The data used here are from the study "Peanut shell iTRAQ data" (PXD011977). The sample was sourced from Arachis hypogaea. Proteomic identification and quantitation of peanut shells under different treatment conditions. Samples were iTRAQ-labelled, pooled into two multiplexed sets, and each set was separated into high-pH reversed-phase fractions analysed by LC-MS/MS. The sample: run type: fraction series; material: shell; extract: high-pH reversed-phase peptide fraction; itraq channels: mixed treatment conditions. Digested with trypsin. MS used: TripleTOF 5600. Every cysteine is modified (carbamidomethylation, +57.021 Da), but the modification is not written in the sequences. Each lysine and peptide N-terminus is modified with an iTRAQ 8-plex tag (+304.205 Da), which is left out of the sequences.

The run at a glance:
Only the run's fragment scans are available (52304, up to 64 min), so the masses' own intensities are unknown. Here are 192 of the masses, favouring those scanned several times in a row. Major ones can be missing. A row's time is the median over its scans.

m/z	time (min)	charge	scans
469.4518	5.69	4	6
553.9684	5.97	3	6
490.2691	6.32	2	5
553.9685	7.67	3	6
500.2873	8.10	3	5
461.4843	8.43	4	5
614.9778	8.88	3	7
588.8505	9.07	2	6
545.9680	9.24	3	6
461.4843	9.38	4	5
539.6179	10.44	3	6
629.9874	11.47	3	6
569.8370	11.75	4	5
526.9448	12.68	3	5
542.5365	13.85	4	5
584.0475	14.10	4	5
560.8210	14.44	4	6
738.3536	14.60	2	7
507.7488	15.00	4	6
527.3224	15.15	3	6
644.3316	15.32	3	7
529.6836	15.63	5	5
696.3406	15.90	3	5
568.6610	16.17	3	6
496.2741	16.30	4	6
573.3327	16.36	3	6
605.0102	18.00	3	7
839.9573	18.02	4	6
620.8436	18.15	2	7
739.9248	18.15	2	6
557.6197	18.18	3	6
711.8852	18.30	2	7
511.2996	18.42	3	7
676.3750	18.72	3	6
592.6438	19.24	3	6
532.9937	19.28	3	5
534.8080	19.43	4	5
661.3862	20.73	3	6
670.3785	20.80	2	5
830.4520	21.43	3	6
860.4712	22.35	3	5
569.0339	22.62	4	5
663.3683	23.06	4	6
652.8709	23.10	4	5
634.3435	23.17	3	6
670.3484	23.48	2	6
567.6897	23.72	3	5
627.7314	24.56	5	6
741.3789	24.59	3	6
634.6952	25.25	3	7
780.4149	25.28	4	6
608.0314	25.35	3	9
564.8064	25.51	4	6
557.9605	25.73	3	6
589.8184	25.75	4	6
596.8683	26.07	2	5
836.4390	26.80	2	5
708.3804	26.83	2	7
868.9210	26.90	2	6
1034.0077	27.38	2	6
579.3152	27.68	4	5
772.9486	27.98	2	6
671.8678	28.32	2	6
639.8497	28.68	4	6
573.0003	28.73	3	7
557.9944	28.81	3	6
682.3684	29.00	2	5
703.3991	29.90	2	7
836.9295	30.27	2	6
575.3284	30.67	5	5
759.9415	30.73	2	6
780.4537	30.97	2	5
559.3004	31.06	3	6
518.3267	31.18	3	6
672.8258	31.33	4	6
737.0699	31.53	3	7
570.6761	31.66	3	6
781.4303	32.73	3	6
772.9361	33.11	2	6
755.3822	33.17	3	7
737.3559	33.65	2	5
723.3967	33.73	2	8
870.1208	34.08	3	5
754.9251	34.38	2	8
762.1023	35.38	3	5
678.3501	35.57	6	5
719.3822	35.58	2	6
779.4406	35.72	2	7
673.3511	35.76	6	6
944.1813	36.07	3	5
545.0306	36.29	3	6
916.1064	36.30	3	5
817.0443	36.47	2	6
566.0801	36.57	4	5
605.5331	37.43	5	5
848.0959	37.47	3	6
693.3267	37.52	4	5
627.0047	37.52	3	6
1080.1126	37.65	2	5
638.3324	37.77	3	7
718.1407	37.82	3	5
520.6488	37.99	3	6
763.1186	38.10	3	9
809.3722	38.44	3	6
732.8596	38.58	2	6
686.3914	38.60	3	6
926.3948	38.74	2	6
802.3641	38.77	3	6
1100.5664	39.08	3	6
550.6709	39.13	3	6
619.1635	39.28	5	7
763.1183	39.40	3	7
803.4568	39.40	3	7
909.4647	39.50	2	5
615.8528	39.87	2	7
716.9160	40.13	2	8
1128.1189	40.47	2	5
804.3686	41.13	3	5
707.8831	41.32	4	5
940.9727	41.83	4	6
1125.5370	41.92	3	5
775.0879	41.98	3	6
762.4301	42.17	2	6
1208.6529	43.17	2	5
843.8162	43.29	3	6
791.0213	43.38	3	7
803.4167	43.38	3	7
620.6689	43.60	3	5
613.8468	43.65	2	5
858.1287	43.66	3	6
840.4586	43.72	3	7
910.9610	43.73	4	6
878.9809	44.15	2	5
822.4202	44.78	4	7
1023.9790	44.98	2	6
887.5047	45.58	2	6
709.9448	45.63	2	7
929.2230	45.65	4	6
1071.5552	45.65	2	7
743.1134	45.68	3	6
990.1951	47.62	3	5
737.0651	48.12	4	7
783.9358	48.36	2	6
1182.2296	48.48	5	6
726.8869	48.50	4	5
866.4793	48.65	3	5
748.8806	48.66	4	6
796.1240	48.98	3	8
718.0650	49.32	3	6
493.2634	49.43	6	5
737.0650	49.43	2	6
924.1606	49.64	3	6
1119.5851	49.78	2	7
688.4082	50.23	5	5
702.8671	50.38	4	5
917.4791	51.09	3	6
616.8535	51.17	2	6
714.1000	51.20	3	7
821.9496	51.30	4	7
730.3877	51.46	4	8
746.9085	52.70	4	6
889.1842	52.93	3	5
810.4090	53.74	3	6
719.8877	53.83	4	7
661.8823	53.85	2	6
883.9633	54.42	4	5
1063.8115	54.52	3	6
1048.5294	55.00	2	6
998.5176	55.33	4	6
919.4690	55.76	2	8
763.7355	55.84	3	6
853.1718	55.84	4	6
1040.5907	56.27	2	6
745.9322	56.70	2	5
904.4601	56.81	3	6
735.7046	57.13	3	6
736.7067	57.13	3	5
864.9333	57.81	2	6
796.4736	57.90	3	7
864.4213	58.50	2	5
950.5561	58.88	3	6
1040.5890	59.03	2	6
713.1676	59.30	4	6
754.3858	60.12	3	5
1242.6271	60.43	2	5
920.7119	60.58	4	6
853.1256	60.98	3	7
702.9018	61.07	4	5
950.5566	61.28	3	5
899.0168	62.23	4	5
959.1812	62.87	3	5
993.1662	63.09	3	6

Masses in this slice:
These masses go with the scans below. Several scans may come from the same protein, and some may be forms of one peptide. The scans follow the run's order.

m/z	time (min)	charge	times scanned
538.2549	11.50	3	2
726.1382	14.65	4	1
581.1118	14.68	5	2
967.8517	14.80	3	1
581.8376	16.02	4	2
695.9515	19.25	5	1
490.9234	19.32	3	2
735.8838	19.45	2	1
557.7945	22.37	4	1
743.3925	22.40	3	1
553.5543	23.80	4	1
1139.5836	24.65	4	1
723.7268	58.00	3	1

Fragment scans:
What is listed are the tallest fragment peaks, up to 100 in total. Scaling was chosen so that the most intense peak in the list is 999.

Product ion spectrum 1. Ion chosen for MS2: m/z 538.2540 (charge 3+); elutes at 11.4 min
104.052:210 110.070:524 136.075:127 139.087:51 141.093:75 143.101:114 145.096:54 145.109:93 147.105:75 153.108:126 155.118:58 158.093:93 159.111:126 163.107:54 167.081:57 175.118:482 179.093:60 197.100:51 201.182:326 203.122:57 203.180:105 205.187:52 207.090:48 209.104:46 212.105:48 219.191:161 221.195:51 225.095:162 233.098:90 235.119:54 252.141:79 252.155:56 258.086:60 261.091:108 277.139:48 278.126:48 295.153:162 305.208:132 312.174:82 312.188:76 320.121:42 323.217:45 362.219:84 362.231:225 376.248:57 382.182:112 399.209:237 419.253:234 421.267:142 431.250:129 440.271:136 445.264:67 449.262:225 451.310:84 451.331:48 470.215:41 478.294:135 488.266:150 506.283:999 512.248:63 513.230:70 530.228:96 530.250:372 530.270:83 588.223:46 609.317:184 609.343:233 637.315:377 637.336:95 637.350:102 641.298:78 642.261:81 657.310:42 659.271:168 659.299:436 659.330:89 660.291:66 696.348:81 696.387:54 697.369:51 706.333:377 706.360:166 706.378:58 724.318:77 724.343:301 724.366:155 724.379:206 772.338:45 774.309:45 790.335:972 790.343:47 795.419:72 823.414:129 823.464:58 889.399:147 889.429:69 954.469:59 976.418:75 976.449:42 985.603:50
Candidates:
1. GSGMSVMEMSHR 0.99
From: Phosphoserine aminotransferase (Ahy_Scaffold1g107191, A0A444WUY4)
Fragment assignments:
mz,ion
104.052,immonium M
110.070,immonium H
158.093,y1-NH3
175.118,y1
261.091,int(ME)
295.153,y2-NH3
312.174,y2
362.231,b1
382.182,y3-NH3
399.209,y3
421.267,a2
431.250,b2-H2O
449.262,b2
478.294,a3
506.283,b3
512.248,y4-H2O
513.230,y4-NH3
530.250,y4
637.336,b4
642.261,y5-NH3
659.299,y5
706.360,b5-H2O
724.366,b5
772.338,y6-H2O
790.335,y6
823.414,b6
889.399,y7
954.469,b7
976.449,y8

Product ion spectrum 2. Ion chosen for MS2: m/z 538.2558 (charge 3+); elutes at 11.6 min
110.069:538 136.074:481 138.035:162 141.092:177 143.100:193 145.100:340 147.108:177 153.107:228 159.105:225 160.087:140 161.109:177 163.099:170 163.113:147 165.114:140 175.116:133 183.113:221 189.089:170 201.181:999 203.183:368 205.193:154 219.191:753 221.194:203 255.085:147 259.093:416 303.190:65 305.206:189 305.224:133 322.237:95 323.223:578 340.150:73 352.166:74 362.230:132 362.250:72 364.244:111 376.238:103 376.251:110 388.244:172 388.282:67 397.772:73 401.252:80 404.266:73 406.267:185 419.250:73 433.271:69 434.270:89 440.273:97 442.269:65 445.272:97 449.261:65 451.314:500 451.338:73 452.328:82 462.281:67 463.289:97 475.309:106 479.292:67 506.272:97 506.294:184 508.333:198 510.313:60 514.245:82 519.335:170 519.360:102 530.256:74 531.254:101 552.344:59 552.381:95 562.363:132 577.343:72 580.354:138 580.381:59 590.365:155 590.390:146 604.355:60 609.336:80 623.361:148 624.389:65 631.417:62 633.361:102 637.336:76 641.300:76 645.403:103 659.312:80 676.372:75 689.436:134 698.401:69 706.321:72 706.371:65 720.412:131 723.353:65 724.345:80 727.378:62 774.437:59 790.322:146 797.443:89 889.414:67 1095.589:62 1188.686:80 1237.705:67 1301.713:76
Same precursor as scan 1 and at about the same time. Shared peaks include scan 1's b1, b2, b3, b4, y1, y4, y6 and y7.
Candidates:
1. GSGMSVMEMSHR 0.90
From: Phosphoserine aminotransferase (Ahy_Scaffold1g107191, A0A444WUY4)
Fragment assignments:
mz,ion
110.069,immonium H
175.116,y1
362.230,b1
449.261,b2
506.294,b3
530.256,y4
609.336,a4
637.336,b4
790.322,y6
889.414,y7

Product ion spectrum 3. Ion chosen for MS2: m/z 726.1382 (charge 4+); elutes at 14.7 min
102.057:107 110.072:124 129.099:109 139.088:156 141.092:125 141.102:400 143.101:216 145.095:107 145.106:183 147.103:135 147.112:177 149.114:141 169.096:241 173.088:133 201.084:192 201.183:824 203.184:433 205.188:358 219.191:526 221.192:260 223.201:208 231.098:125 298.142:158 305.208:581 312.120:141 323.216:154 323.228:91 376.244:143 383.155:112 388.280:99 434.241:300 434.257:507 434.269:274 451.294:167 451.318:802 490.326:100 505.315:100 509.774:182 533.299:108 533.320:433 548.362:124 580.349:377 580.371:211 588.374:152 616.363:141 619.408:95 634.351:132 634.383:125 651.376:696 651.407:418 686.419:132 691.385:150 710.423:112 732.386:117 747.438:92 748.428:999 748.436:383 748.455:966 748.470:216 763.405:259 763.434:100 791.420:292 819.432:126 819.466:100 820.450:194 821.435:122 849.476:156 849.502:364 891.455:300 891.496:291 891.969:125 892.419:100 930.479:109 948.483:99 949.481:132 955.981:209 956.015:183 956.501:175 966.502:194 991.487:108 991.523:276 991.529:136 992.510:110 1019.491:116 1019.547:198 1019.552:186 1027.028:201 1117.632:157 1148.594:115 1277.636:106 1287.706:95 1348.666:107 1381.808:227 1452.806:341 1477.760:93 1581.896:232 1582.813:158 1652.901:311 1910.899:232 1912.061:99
Candidates:
1. EVTEEGKAEAEEAATPAEK 0.99
From: Uncharacterized protein (Ahy_A01g000719, A0A445EL02)
Fragment assignments:
mz,ion
102.057,immonium E
298.142,int(PAE)
434.257,b1
451.318,y1
533.320,b2
580.371,y2
616.363,b3-H2O
634.383,b3
651.407,y3
691.385,b7++
748.455,y4
763.405,b4
791.420,b9++
849.502,y5
891.455,b11++
949.481,b6
955.981,b12++
991.523,b13++
1027.028,b14++
1452.806,b8
1652.901,b10

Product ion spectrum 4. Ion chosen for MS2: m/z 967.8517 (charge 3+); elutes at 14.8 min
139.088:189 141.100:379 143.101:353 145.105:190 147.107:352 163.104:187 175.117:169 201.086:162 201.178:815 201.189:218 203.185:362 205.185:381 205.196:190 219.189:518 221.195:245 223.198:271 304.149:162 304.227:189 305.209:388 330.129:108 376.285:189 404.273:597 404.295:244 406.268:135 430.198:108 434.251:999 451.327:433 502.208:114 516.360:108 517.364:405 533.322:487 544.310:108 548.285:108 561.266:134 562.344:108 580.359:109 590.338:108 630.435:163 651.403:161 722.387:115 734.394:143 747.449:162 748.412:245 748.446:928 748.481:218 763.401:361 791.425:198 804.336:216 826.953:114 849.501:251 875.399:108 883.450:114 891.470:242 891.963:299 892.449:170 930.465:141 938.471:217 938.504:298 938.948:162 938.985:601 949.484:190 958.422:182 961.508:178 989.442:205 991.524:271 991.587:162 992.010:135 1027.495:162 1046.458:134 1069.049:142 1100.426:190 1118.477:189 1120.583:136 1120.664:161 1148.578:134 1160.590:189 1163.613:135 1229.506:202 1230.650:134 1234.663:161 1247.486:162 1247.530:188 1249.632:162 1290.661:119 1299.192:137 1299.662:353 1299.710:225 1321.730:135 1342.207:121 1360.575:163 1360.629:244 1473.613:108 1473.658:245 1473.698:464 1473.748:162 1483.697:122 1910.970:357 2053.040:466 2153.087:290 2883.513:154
Same neutral mass as scan 3, in a different charge state and at about the same time. Recurring here: scan 3's b9++, b11++, b13++, y1, y2, y3, y4 and y5.
Candidates:
1. EVTEEGKAEAEEAATPAEK 0.99
From: Uncharacterized protein (Ahy_A01g000719, A0A445EL02)
Fragment assignments:
mz,ion
305.209,tag ion
330.129,int(EAE)
406.268,a1
434.251,b1
451.327,y1
533.322,b2
562.344,y2-H2O
580.359,y2
651.403,y3
748.412,int(EEGK)
748.446,y4
763.401,b4
791.425,b9++
826.953,b10++
849.501,y5
891.470,b11++
892.449,b5
949.484,b6
991.524,b13++
991.587,y7
1069.049,b15-NH3++
1234.663,y18++
1910.970,b12
2053.040,b14

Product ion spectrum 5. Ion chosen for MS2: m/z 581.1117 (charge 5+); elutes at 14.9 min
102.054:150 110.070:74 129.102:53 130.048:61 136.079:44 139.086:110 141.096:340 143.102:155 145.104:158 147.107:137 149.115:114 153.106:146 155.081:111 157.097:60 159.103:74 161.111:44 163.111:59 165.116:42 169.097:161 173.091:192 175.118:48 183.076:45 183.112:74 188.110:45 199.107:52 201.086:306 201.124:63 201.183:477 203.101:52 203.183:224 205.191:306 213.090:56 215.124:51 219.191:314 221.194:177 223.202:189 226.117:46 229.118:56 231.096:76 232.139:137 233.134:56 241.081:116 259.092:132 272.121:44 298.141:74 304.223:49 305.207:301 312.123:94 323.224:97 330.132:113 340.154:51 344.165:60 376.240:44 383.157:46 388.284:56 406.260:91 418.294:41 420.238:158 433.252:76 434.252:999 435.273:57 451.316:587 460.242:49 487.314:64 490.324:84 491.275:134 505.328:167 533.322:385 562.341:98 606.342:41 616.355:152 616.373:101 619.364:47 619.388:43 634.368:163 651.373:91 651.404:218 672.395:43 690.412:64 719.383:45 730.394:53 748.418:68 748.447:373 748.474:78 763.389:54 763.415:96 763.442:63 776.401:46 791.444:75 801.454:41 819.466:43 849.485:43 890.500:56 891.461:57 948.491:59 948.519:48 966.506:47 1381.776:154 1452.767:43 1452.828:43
Same neutral mass as scan 3, in a different charge state and at about the same time. Shared peaks include that scan's b3, b4, b8, b11++, y1, y3, y4 and y5.
Candidates:
1. EVTEEGKAEAEEAATPAEK 0.99
From: Uncharacterized protein (Ahy_A01g000719, A0A445EL02)
Fragment assignments:
mz,ion
102.054,immonium E
272.121,int(AEA)
298.141,int(PAE)
406.260,a1
434.252,b1
451.316,y1
505.328,a2
533.322,b2
562.341,y2-H2O
616.355,b3-H2O
634.368,b3
651.404,y3
748.447,y4
763.415,b4
791.444,b9++
849.485,y5
891.461,b11++
1381.776,b7
1452.828,b8

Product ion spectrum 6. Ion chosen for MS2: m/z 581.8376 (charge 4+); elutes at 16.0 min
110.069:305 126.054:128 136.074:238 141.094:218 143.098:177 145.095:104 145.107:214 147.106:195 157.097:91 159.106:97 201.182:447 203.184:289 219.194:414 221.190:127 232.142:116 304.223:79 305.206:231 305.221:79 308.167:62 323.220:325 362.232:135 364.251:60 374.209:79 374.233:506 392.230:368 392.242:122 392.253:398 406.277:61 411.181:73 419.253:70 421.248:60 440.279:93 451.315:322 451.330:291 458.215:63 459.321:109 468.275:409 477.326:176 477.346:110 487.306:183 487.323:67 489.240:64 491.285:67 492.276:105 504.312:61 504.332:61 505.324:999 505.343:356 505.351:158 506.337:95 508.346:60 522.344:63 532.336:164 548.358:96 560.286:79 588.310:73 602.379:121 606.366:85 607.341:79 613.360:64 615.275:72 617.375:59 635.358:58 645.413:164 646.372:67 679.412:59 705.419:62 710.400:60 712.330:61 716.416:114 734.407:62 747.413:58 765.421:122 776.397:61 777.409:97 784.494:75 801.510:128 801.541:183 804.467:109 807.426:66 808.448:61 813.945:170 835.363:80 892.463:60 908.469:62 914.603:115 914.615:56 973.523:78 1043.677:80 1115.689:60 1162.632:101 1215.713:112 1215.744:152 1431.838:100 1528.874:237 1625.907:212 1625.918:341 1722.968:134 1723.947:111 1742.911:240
Candidates:
1. SIPPPPTDTAEIPRPK 0.99
From: Protein OSB2 (Ahy_A05g023370, A0A445D373)
Fragment assignments:
mz,ion
364.251,a1
392.242,b1
451.315,y1
477.326,a2
487.323,b2-H2O
505.324,b2
602.379,b3
607.341,y14+++
716.416,y10++
784.494,y4-NH3
801.510,y4
804.467,y12-H2O++
914.603,y5
1215.744,y8
1431.838,y10
1528.874,y11
1625.918,y12
1722.968,y13

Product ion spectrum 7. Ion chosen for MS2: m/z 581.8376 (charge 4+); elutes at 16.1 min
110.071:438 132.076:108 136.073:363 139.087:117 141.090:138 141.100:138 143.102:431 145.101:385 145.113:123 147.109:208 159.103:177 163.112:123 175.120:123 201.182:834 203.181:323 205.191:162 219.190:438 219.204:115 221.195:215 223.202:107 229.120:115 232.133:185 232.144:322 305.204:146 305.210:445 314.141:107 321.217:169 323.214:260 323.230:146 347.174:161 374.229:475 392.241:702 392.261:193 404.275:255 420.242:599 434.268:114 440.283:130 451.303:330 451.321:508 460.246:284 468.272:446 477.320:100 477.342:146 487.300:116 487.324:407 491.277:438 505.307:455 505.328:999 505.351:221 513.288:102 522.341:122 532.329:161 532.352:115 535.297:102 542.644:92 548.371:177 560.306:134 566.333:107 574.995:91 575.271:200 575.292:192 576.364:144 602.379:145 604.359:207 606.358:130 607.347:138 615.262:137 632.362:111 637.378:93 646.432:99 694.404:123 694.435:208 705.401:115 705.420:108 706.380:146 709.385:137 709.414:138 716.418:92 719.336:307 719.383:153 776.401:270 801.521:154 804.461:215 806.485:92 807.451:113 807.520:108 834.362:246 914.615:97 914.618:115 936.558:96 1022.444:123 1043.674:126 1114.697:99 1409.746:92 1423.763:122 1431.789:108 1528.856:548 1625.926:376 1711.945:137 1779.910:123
The same precursor as scan 6 and at about the same time. Recurring here: scan 6's b3, y1, y4, y5, y10++, y11, y12 and y14+++.
Candidates:
1. SIPPPPTDTAEIPRPK 0.99
From: Protein OSB2 (Ahy_A05g023370, A0A445D373)
Fragment assignments:
mz,ion
305.210,tag ion
392.241,b1
451.321,y1
477.342,a2
487.324,b2-H2O
505.328,b2
542.644,y12+++
548.371,y2
574.995,y13+++
602.379,b3
607.347,y14+++
615.262,int(PTDTAE)
716.418,y10++
801.521,y4
804.461,y12-H2O++
914.615,y5
1114.697,y7
1431.789,y10
1528.856,y11
1625.926,y12

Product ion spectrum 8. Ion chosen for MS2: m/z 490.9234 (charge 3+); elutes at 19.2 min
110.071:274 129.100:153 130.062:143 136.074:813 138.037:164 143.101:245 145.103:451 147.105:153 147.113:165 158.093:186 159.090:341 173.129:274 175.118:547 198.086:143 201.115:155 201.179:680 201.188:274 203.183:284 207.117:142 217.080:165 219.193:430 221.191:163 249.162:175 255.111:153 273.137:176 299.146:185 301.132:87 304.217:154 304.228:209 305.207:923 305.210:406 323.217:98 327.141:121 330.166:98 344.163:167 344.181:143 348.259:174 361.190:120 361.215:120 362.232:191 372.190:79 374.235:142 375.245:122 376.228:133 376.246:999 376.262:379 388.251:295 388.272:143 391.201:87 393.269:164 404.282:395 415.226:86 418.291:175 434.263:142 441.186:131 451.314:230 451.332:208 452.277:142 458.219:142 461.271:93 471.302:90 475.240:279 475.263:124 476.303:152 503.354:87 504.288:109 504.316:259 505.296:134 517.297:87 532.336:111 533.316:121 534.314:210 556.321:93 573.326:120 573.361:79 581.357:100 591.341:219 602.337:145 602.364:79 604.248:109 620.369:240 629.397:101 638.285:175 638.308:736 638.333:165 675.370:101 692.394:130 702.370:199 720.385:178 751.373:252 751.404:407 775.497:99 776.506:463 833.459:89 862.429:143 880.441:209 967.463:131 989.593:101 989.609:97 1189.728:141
Candidates:
1. AQSELYNWR 0.99
From: Phosphoserine aminotransferase (Ahy_Scaffold1g107191, A0A444WUY4)
Fragment assignments:
mz,ion
136.074,immonium Y
158.093,y1-NH3
159.090,immonium W
175.118,y1
330.166,int(SEL)
348.259,a1
376.246,b1
391.201,int(LYN)
458.219,y3-NH3
475.240,y3
504.316,b2
573.326,b3-H2O
591.341,b3
638.308,y4
702.370,b4-H2O
720.385,b4
833.459,b5
862.429,y6-H2O
880.441,y6
967.463,y7

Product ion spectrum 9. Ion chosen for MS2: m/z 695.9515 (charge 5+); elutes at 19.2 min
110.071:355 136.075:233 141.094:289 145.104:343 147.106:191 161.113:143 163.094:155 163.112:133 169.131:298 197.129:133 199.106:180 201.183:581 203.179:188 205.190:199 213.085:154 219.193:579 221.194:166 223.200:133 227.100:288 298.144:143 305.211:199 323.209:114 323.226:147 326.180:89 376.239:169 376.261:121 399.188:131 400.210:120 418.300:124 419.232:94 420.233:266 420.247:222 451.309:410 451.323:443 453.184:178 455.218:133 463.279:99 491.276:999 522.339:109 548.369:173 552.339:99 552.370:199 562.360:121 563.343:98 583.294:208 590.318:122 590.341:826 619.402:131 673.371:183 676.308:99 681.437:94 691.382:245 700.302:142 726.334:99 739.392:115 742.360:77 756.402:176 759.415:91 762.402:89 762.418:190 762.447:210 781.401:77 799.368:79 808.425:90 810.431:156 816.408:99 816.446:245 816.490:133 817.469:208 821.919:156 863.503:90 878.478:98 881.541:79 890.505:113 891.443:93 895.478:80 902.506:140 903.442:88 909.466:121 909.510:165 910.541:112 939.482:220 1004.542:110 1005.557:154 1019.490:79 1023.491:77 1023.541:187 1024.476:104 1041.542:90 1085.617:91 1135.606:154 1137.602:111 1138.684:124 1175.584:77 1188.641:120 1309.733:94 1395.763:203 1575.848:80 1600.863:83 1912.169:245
Candidates:
1. DAVPEPEATTEAPVAQETEAPVEEETK 0.90
From: Uncharacterized protein (Ahy_A01g000719, A0A445EL02)
Fragment assignments:
mz,ion
305.211,tag ion
399.188,int(PEAT)
420.233,b1
451.323,y1
463.279,a2
491.276,b2
552.370,y2
562.360,a3
590.341,b3
816.446,b5
895.478,b6-H2O
939.482,y5
1135.606,y7
1188.641,y8-H2O

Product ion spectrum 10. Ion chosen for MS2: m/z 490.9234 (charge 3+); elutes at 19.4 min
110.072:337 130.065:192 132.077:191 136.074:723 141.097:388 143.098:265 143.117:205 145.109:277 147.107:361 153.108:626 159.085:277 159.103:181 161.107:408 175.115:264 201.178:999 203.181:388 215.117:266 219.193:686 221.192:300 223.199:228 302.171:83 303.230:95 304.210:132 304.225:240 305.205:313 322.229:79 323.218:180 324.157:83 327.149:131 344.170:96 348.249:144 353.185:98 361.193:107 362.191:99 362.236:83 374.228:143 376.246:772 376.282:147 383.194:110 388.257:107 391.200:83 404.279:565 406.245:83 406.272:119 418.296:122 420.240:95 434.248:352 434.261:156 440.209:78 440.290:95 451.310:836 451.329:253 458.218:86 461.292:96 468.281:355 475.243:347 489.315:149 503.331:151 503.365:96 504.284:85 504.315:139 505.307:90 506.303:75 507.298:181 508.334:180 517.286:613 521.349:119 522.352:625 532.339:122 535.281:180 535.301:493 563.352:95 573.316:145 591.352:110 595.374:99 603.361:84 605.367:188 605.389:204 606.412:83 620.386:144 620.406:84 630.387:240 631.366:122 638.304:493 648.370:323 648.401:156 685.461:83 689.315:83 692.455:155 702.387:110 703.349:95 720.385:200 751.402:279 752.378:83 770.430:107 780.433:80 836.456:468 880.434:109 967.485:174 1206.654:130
Same precursor as scan 8 and at about the same time. Shared peaks include that scan's b1, b2, b3, b4, y3, y4 and y6.
Candidates:
1. AQSELYNWR 0.99
From: Phosphoserine aminotransferase (Ahy_Scaffold1g107191, A0A444WUY4)
Fragment assignments:
mz,ion
136.074,immonium Y
344.170,y2-NH3
348.249,a1
361.193,y2
376.246,b1
458.218,y3-NH3
475.243,y3
504.315,b2
563.352,a3
591.352,b3
638.304,y4
703.349,b4-NH3
720.385,b4
751.402,y5
880.434,y6

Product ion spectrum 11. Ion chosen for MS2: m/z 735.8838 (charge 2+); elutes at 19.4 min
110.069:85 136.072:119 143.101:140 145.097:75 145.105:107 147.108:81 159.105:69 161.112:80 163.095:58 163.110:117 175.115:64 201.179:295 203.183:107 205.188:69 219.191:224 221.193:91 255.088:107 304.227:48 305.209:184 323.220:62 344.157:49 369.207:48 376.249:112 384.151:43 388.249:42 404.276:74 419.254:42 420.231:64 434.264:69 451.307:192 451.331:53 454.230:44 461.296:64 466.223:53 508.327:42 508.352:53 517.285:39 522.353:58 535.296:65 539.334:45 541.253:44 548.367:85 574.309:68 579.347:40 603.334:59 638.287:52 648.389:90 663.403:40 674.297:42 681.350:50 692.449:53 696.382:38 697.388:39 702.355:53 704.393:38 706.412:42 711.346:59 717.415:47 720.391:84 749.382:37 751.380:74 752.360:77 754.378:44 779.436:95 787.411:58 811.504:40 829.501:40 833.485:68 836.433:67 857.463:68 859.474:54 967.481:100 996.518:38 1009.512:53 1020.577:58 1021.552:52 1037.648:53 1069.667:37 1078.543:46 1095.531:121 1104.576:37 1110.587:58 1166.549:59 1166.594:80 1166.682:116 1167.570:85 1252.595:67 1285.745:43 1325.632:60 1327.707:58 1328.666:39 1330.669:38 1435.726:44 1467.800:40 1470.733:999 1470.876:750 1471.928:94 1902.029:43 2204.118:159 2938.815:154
Same neutral mass as scan 8, at another charge and at about the same time. Shared peaks include scan 8's b1, b4 and y7.
Candidates:
1. AQSELYNWR 0.90
From: Phosphoserine aminotransferase (Ahy_Scaffold1g107191, A0A444WUY4)
Fragment assignments:
mz,ion
376.249,b1
574.309,b3-NH3
720.391,b4
751.380,y5
833.485,b5
967.481,y7
996.518,b6
1095.531,y8
1110.587,b7

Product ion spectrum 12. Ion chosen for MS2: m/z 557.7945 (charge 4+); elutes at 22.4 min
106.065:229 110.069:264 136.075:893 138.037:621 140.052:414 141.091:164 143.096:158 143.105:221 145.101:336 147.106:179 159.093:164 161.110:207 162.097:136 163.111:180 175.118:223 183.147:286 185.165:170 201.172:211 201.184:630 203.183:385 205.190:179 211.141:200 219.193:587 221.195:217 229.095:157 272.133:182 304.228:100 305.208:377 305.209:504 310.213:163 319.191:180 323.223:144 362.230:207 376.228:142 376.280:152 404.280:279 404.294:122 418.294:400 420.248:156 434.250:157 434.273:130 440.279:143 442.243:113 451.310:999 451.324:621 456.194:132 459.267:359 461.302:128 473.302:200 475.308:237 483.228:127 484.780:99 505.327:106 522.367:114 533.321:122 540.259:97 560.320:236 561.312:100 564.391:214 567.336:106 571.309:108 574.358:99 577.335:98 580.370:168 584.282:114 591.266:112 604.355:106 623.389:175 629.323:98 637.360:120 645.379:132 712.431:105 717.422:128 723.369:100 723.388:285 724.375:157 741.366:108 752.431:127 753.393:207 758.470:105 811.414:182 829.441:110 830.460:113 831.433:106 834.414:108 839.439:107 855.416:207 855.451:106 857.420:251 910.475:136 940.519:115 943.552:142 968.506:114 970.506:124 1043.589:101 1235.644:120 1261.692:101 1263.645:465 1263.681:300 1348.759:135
Candidates:
1. EVERPFSNLEYTGINR 0.99
From: Paladin (Ahy_B06g080845, A0A444YJC2)
Fragment assignments:
mz,ion
136.075,immonium Y
175.118,y1
272.133,y2-NH3
434.250,b1
442.243,y4-NH3
459.267,y4
505.327,a2
533.321,b2
560.320,y5
723.388,y6
753.393,b10++
834.414,y7-H2O
970.506,b14++
1263.681,b8

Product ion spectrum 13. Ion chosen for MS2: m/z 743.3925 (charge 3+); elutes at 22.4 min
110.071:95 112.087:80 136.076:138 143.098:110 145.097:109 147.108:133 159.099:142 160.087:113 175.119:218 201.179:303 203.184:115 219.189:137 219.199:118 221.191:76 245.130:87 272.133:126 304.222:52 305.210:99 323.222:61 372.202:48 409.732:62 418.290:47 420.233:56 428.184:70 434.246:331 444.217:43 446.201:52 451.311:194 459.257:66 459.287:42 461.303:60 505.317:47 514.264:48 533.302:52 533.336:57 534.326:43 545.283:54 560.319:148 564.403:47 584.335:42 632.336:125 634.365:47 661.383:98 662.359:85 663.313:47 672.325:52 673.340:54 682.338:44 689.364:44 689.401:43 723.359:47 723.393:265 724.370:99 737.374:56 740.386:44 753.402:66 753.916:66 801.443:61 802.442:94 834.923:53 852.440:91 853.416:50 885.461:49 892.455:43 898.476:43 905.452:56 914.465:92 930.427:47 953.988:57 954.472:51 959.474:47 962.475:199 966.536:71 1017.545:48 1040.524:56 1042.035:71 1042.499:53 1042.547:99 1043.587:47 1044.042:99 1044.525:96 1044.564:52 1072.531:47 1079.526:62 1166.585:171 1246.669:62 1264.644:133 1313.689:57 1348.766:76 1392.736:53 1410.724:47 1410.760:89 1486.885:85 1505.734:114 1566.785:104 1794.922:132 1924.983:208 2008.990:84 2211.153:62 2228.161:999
The same neutral mass as scan 12, in a different charge state and at about the same time. The peaks in common include scan 12's b10++, y1 and y5.
Candidates:
1. EVERPFSNLEYTGINR 0.99
From: Paladin (Ahy_B06g080845, A0A444YJC2)
Fragment assignments:
mz,ion
112.087,immonium R-NH3
136.076,immonium Y
175.119,y1
272.133,y2-NH3
305.210,tag ion
409.732,b4++
560.319,y5
632.336,b8++
634.365,a3
662.359,b3
737.374,precursor-H2O+++
753.402,b10++
801.443,b4-NH3
834.923,b11++
885.461,b12++
898.476,b5-NH3
905.452,b13-NH3++
1044.564,b6-H2O
1079.526,y9
1166.585,y10
1410.724,y12
1566.785,y13
1794.922,y15
2228.161,precursor

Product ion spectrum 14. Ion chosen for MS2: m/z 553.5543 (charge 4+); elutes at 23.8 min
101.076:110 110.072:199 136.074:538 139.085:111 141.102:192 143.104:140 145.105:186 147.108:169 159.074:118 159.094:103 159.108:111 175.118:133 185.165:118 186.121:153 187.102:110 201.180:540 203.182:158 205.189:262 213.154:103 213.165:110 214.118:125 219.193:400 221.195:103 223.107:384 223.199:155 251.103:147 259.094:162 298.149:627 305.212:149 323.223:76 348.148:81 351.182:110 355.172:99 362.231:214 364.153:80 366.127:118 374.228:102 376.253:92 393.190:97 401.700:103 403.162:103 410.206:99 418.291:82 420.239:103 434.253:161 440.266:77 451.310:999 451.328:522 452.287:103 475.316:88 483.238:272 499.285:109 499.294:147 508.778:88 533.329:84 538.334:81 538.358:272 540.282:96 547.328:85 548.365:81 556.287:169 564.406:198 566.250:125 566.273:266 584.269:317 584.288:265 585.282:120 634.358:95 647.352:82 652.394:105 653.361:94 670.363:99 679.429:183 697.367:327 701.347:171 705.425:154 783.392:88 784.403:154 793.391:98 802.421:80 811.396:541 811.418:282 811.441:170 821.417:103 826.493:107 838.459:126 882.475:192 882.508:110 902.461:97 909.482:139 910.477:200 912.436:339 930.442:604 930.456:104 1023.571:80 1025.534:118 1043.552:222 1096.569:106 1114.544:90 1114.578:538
Candidates:
1. GHSN(+0.98)TQIAIGTFDIK 0.95
From: Alpha-carbonic anhydrase domain-containing protein (Ahy_A02g005624, A0A445E7P8)
Fragment assignments:
mz,ion
110.072,immonium H
305.212,tag ion
351.182,b4++
362.231,b1
364.153,int(TFD)
393.190,b5-NH3++
401.700,b5++
451.310,y1
499.294,b2
564.406,y2
679.429,y3
701.347,b4
705.425,y10++
784.403,b5-H2O
826.493,y4
902.461,a6
912.436,b6-H2O
930.456,b6
1025.534,b7-H2O
1043.552,b7
1096.569,b8-H2O
1114.578,b8

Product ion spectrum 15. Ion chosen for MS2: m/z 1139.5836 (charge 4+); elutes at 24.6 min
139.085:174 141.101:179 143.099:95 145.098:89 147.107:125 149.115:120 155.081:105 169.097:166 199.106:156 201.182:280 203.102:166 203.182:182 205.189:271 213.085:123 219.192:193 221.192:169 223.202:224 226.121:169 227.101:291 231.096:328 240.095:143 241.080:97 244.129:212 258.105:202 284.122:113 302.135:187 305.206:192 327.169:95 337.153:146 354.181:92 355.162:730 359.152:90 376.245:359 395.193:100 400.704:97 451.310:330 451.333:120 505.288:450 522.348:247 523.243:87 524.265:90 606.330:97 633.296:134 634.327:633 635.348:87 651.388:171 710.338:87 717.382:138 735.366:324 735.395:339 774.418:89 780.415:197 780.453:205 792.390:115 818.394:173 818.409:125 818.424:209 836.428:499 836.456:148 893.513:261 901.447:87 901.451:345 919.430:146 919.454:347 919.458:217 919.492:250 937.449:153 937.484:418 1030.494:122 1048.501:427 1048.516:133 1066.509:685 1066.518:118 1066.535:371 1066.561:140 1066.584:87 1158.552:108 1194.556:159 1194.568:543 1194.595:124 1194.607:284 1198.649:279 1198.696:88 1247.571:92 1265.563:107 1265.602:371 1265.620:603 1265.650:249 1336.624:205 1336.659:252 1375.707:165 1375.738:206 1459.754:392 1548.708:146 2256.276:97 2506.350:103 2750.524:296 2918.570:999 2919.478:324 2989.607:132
Candidates:
1. AEETTTEQAATEAPAPEQPATEEAKEETIIEEAK 0.99
From: Uncharacterized protein (Ahy_A01g000719, A0A445EL02)
Fragment assignments:
mz,ion
244.129,int(AAT)
284.122,int(ATE-H2O)
302.135,int(ATE)
355.162,int(PEQ)
359.152,int(TEQ)
376.245,b1
395.193,int(PAPE)
451.310,y1
505.288,b2
522.348,y2
606.330,a3
634.327,b3
651.388,y3
717.382,b4-H2O
735.395,b4
780.453,y4
818.424,b5-H2O
836.428,b5
893.513,y5
919.458,b6-H2O
937.484,b6
1048.516,b7-H2O
1066.518,b7
1194.568,b8
1198.649,y16++
1265.620,b9
1336.659,b10
1375.738,y19++
1459.754,y21++
1548.708,b12-H2O
2506.350,y17-H2O
2918.570,y21
2989.607,y22

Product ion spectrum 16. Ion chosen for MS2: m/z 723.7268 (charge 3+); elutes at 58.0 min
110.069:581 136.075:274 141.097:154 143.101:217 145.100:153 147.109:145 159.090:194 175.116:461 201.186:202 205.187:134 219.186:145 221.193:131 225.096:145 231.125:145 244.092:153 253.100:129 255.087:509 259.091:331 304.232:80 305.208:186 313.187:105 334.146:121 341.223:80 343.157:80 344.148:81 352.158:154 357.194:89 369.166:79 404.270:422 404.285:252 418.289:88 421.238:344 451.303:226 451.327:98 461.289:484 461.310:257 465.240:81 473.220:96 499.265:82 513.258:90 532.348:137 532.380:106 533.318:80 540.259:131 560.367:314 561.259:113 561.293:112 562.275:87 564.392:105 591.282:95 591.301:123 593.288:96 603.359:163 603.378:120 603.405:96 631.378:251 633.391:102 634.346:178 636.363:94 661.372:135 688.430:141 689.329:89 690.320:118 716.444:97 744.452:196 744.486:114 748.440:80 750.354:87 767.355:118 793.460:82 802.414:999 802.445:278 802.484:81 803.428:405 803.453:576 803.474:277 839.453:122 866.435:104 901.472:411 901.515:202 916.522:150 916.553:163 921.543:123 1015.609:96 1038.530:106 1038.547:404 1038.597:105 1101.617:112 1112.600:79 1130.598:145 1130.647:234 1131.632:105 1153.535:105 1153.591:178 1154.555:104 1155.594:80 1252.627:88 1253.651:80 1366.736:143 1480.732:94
Candidates:
1. VGVQDIVN(+0.98)HVLQAWER as its M+1 isotope 0.90
From: Urease accessory protein G (Ahy_B03g062090, A0A444ZT13)
Fragment assignments:
mz,ion
110.069,immonium H
159.090,immonium W
175.116,y1
305.208,tag ion
313.187,int(LQA)
343.157,int(VQD)
352.158,int(VN(+0.98)H)
404.285,b1
461.310,b2
465.240,int(IVN(+0.98)H)
473.220,y3-NH3
499.265,int(LQAW)
532.380,a3
560.367,b3
634.346,b9++
688.430,b4
689.329,y5
802.414,y6
803.453,b5
901.472,y7
916.553,b6
1015.609,b7
1038.547,y8
1130.647,b8
1153.591,y9
1252.627,y10
1480.732,y12

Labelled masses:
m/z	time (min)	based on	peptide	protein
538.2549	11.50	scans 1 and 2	GSGMSVMEMSHR	Phosphoserine aminotransferase (A0A444WUY4)
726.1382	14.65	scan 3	EVTEEGKAEAEEAATPAEK	Uncharacterized protein (A0A445EL02)
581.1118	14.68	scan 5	EVTEEGKAEAEEAATPAEK	Uncharacterized protein (A0A445EL02)
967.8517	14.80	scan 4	EVTEEGKAEAEEAATPAEK	Uncharacterized protein (A0A445EL02)
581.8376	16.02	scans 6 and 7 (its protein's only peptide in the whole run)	SIPPPPTDTAEIPRPK	Protein OSB2 (A0A445D373) (rests on one peptide)
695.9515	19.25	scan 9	DAVPEPEATTEAPVAQETEAPVEEETK	Uncharacterized protein (A0A445EL02)
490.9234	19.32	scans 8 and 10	AQSELYNWR	Phosphoserine aminotransferase (A0A444WUY4)
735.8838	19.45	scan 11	AQSELYNWR	Phosphoserine aminotransferase (A0A444WUY4)
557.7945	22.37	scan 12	EVERPFSNLEYTGINR	Paladin (A0A444YJC2)
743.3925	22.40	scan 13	EVERPFSNLEYTGINR	Paladin (A0A444YJC2)
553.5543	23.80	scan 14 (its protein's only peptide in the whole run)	GHSN(+0.98)TQIAIGTFDIK	Alpha-carbonic anhydrase domain-containing protein (A0A445E7P8) (rests on one peptide)
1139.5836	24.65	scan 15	AEETTTEQAATEAPAPEQPATEEAKEETIIEEAK	Uncharacterized protein (A0A445EL02)
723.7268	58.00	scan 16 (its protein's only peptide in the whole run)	VGVQDIVN(+0.98)HVLQAWER as its M+1 isotope	Urease accessory protein G (A0A444ZT13) (rests on one peptide)

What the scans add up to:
- Scans 1, 2, 8, 10 and 11: 2 peptides of Phosphoserine aminotransferase (Ahy_Scaffold1g107191, A0A444WUY4). These scans cover residues 84-104 of its 423 residues.
- Scans 3, 4, 5, 9 and 15: 3 peptides of Uncharacterized protein (Ahy_A01g000719, A0A445EL02). These scans cover residues 25-104 of its 161 residues.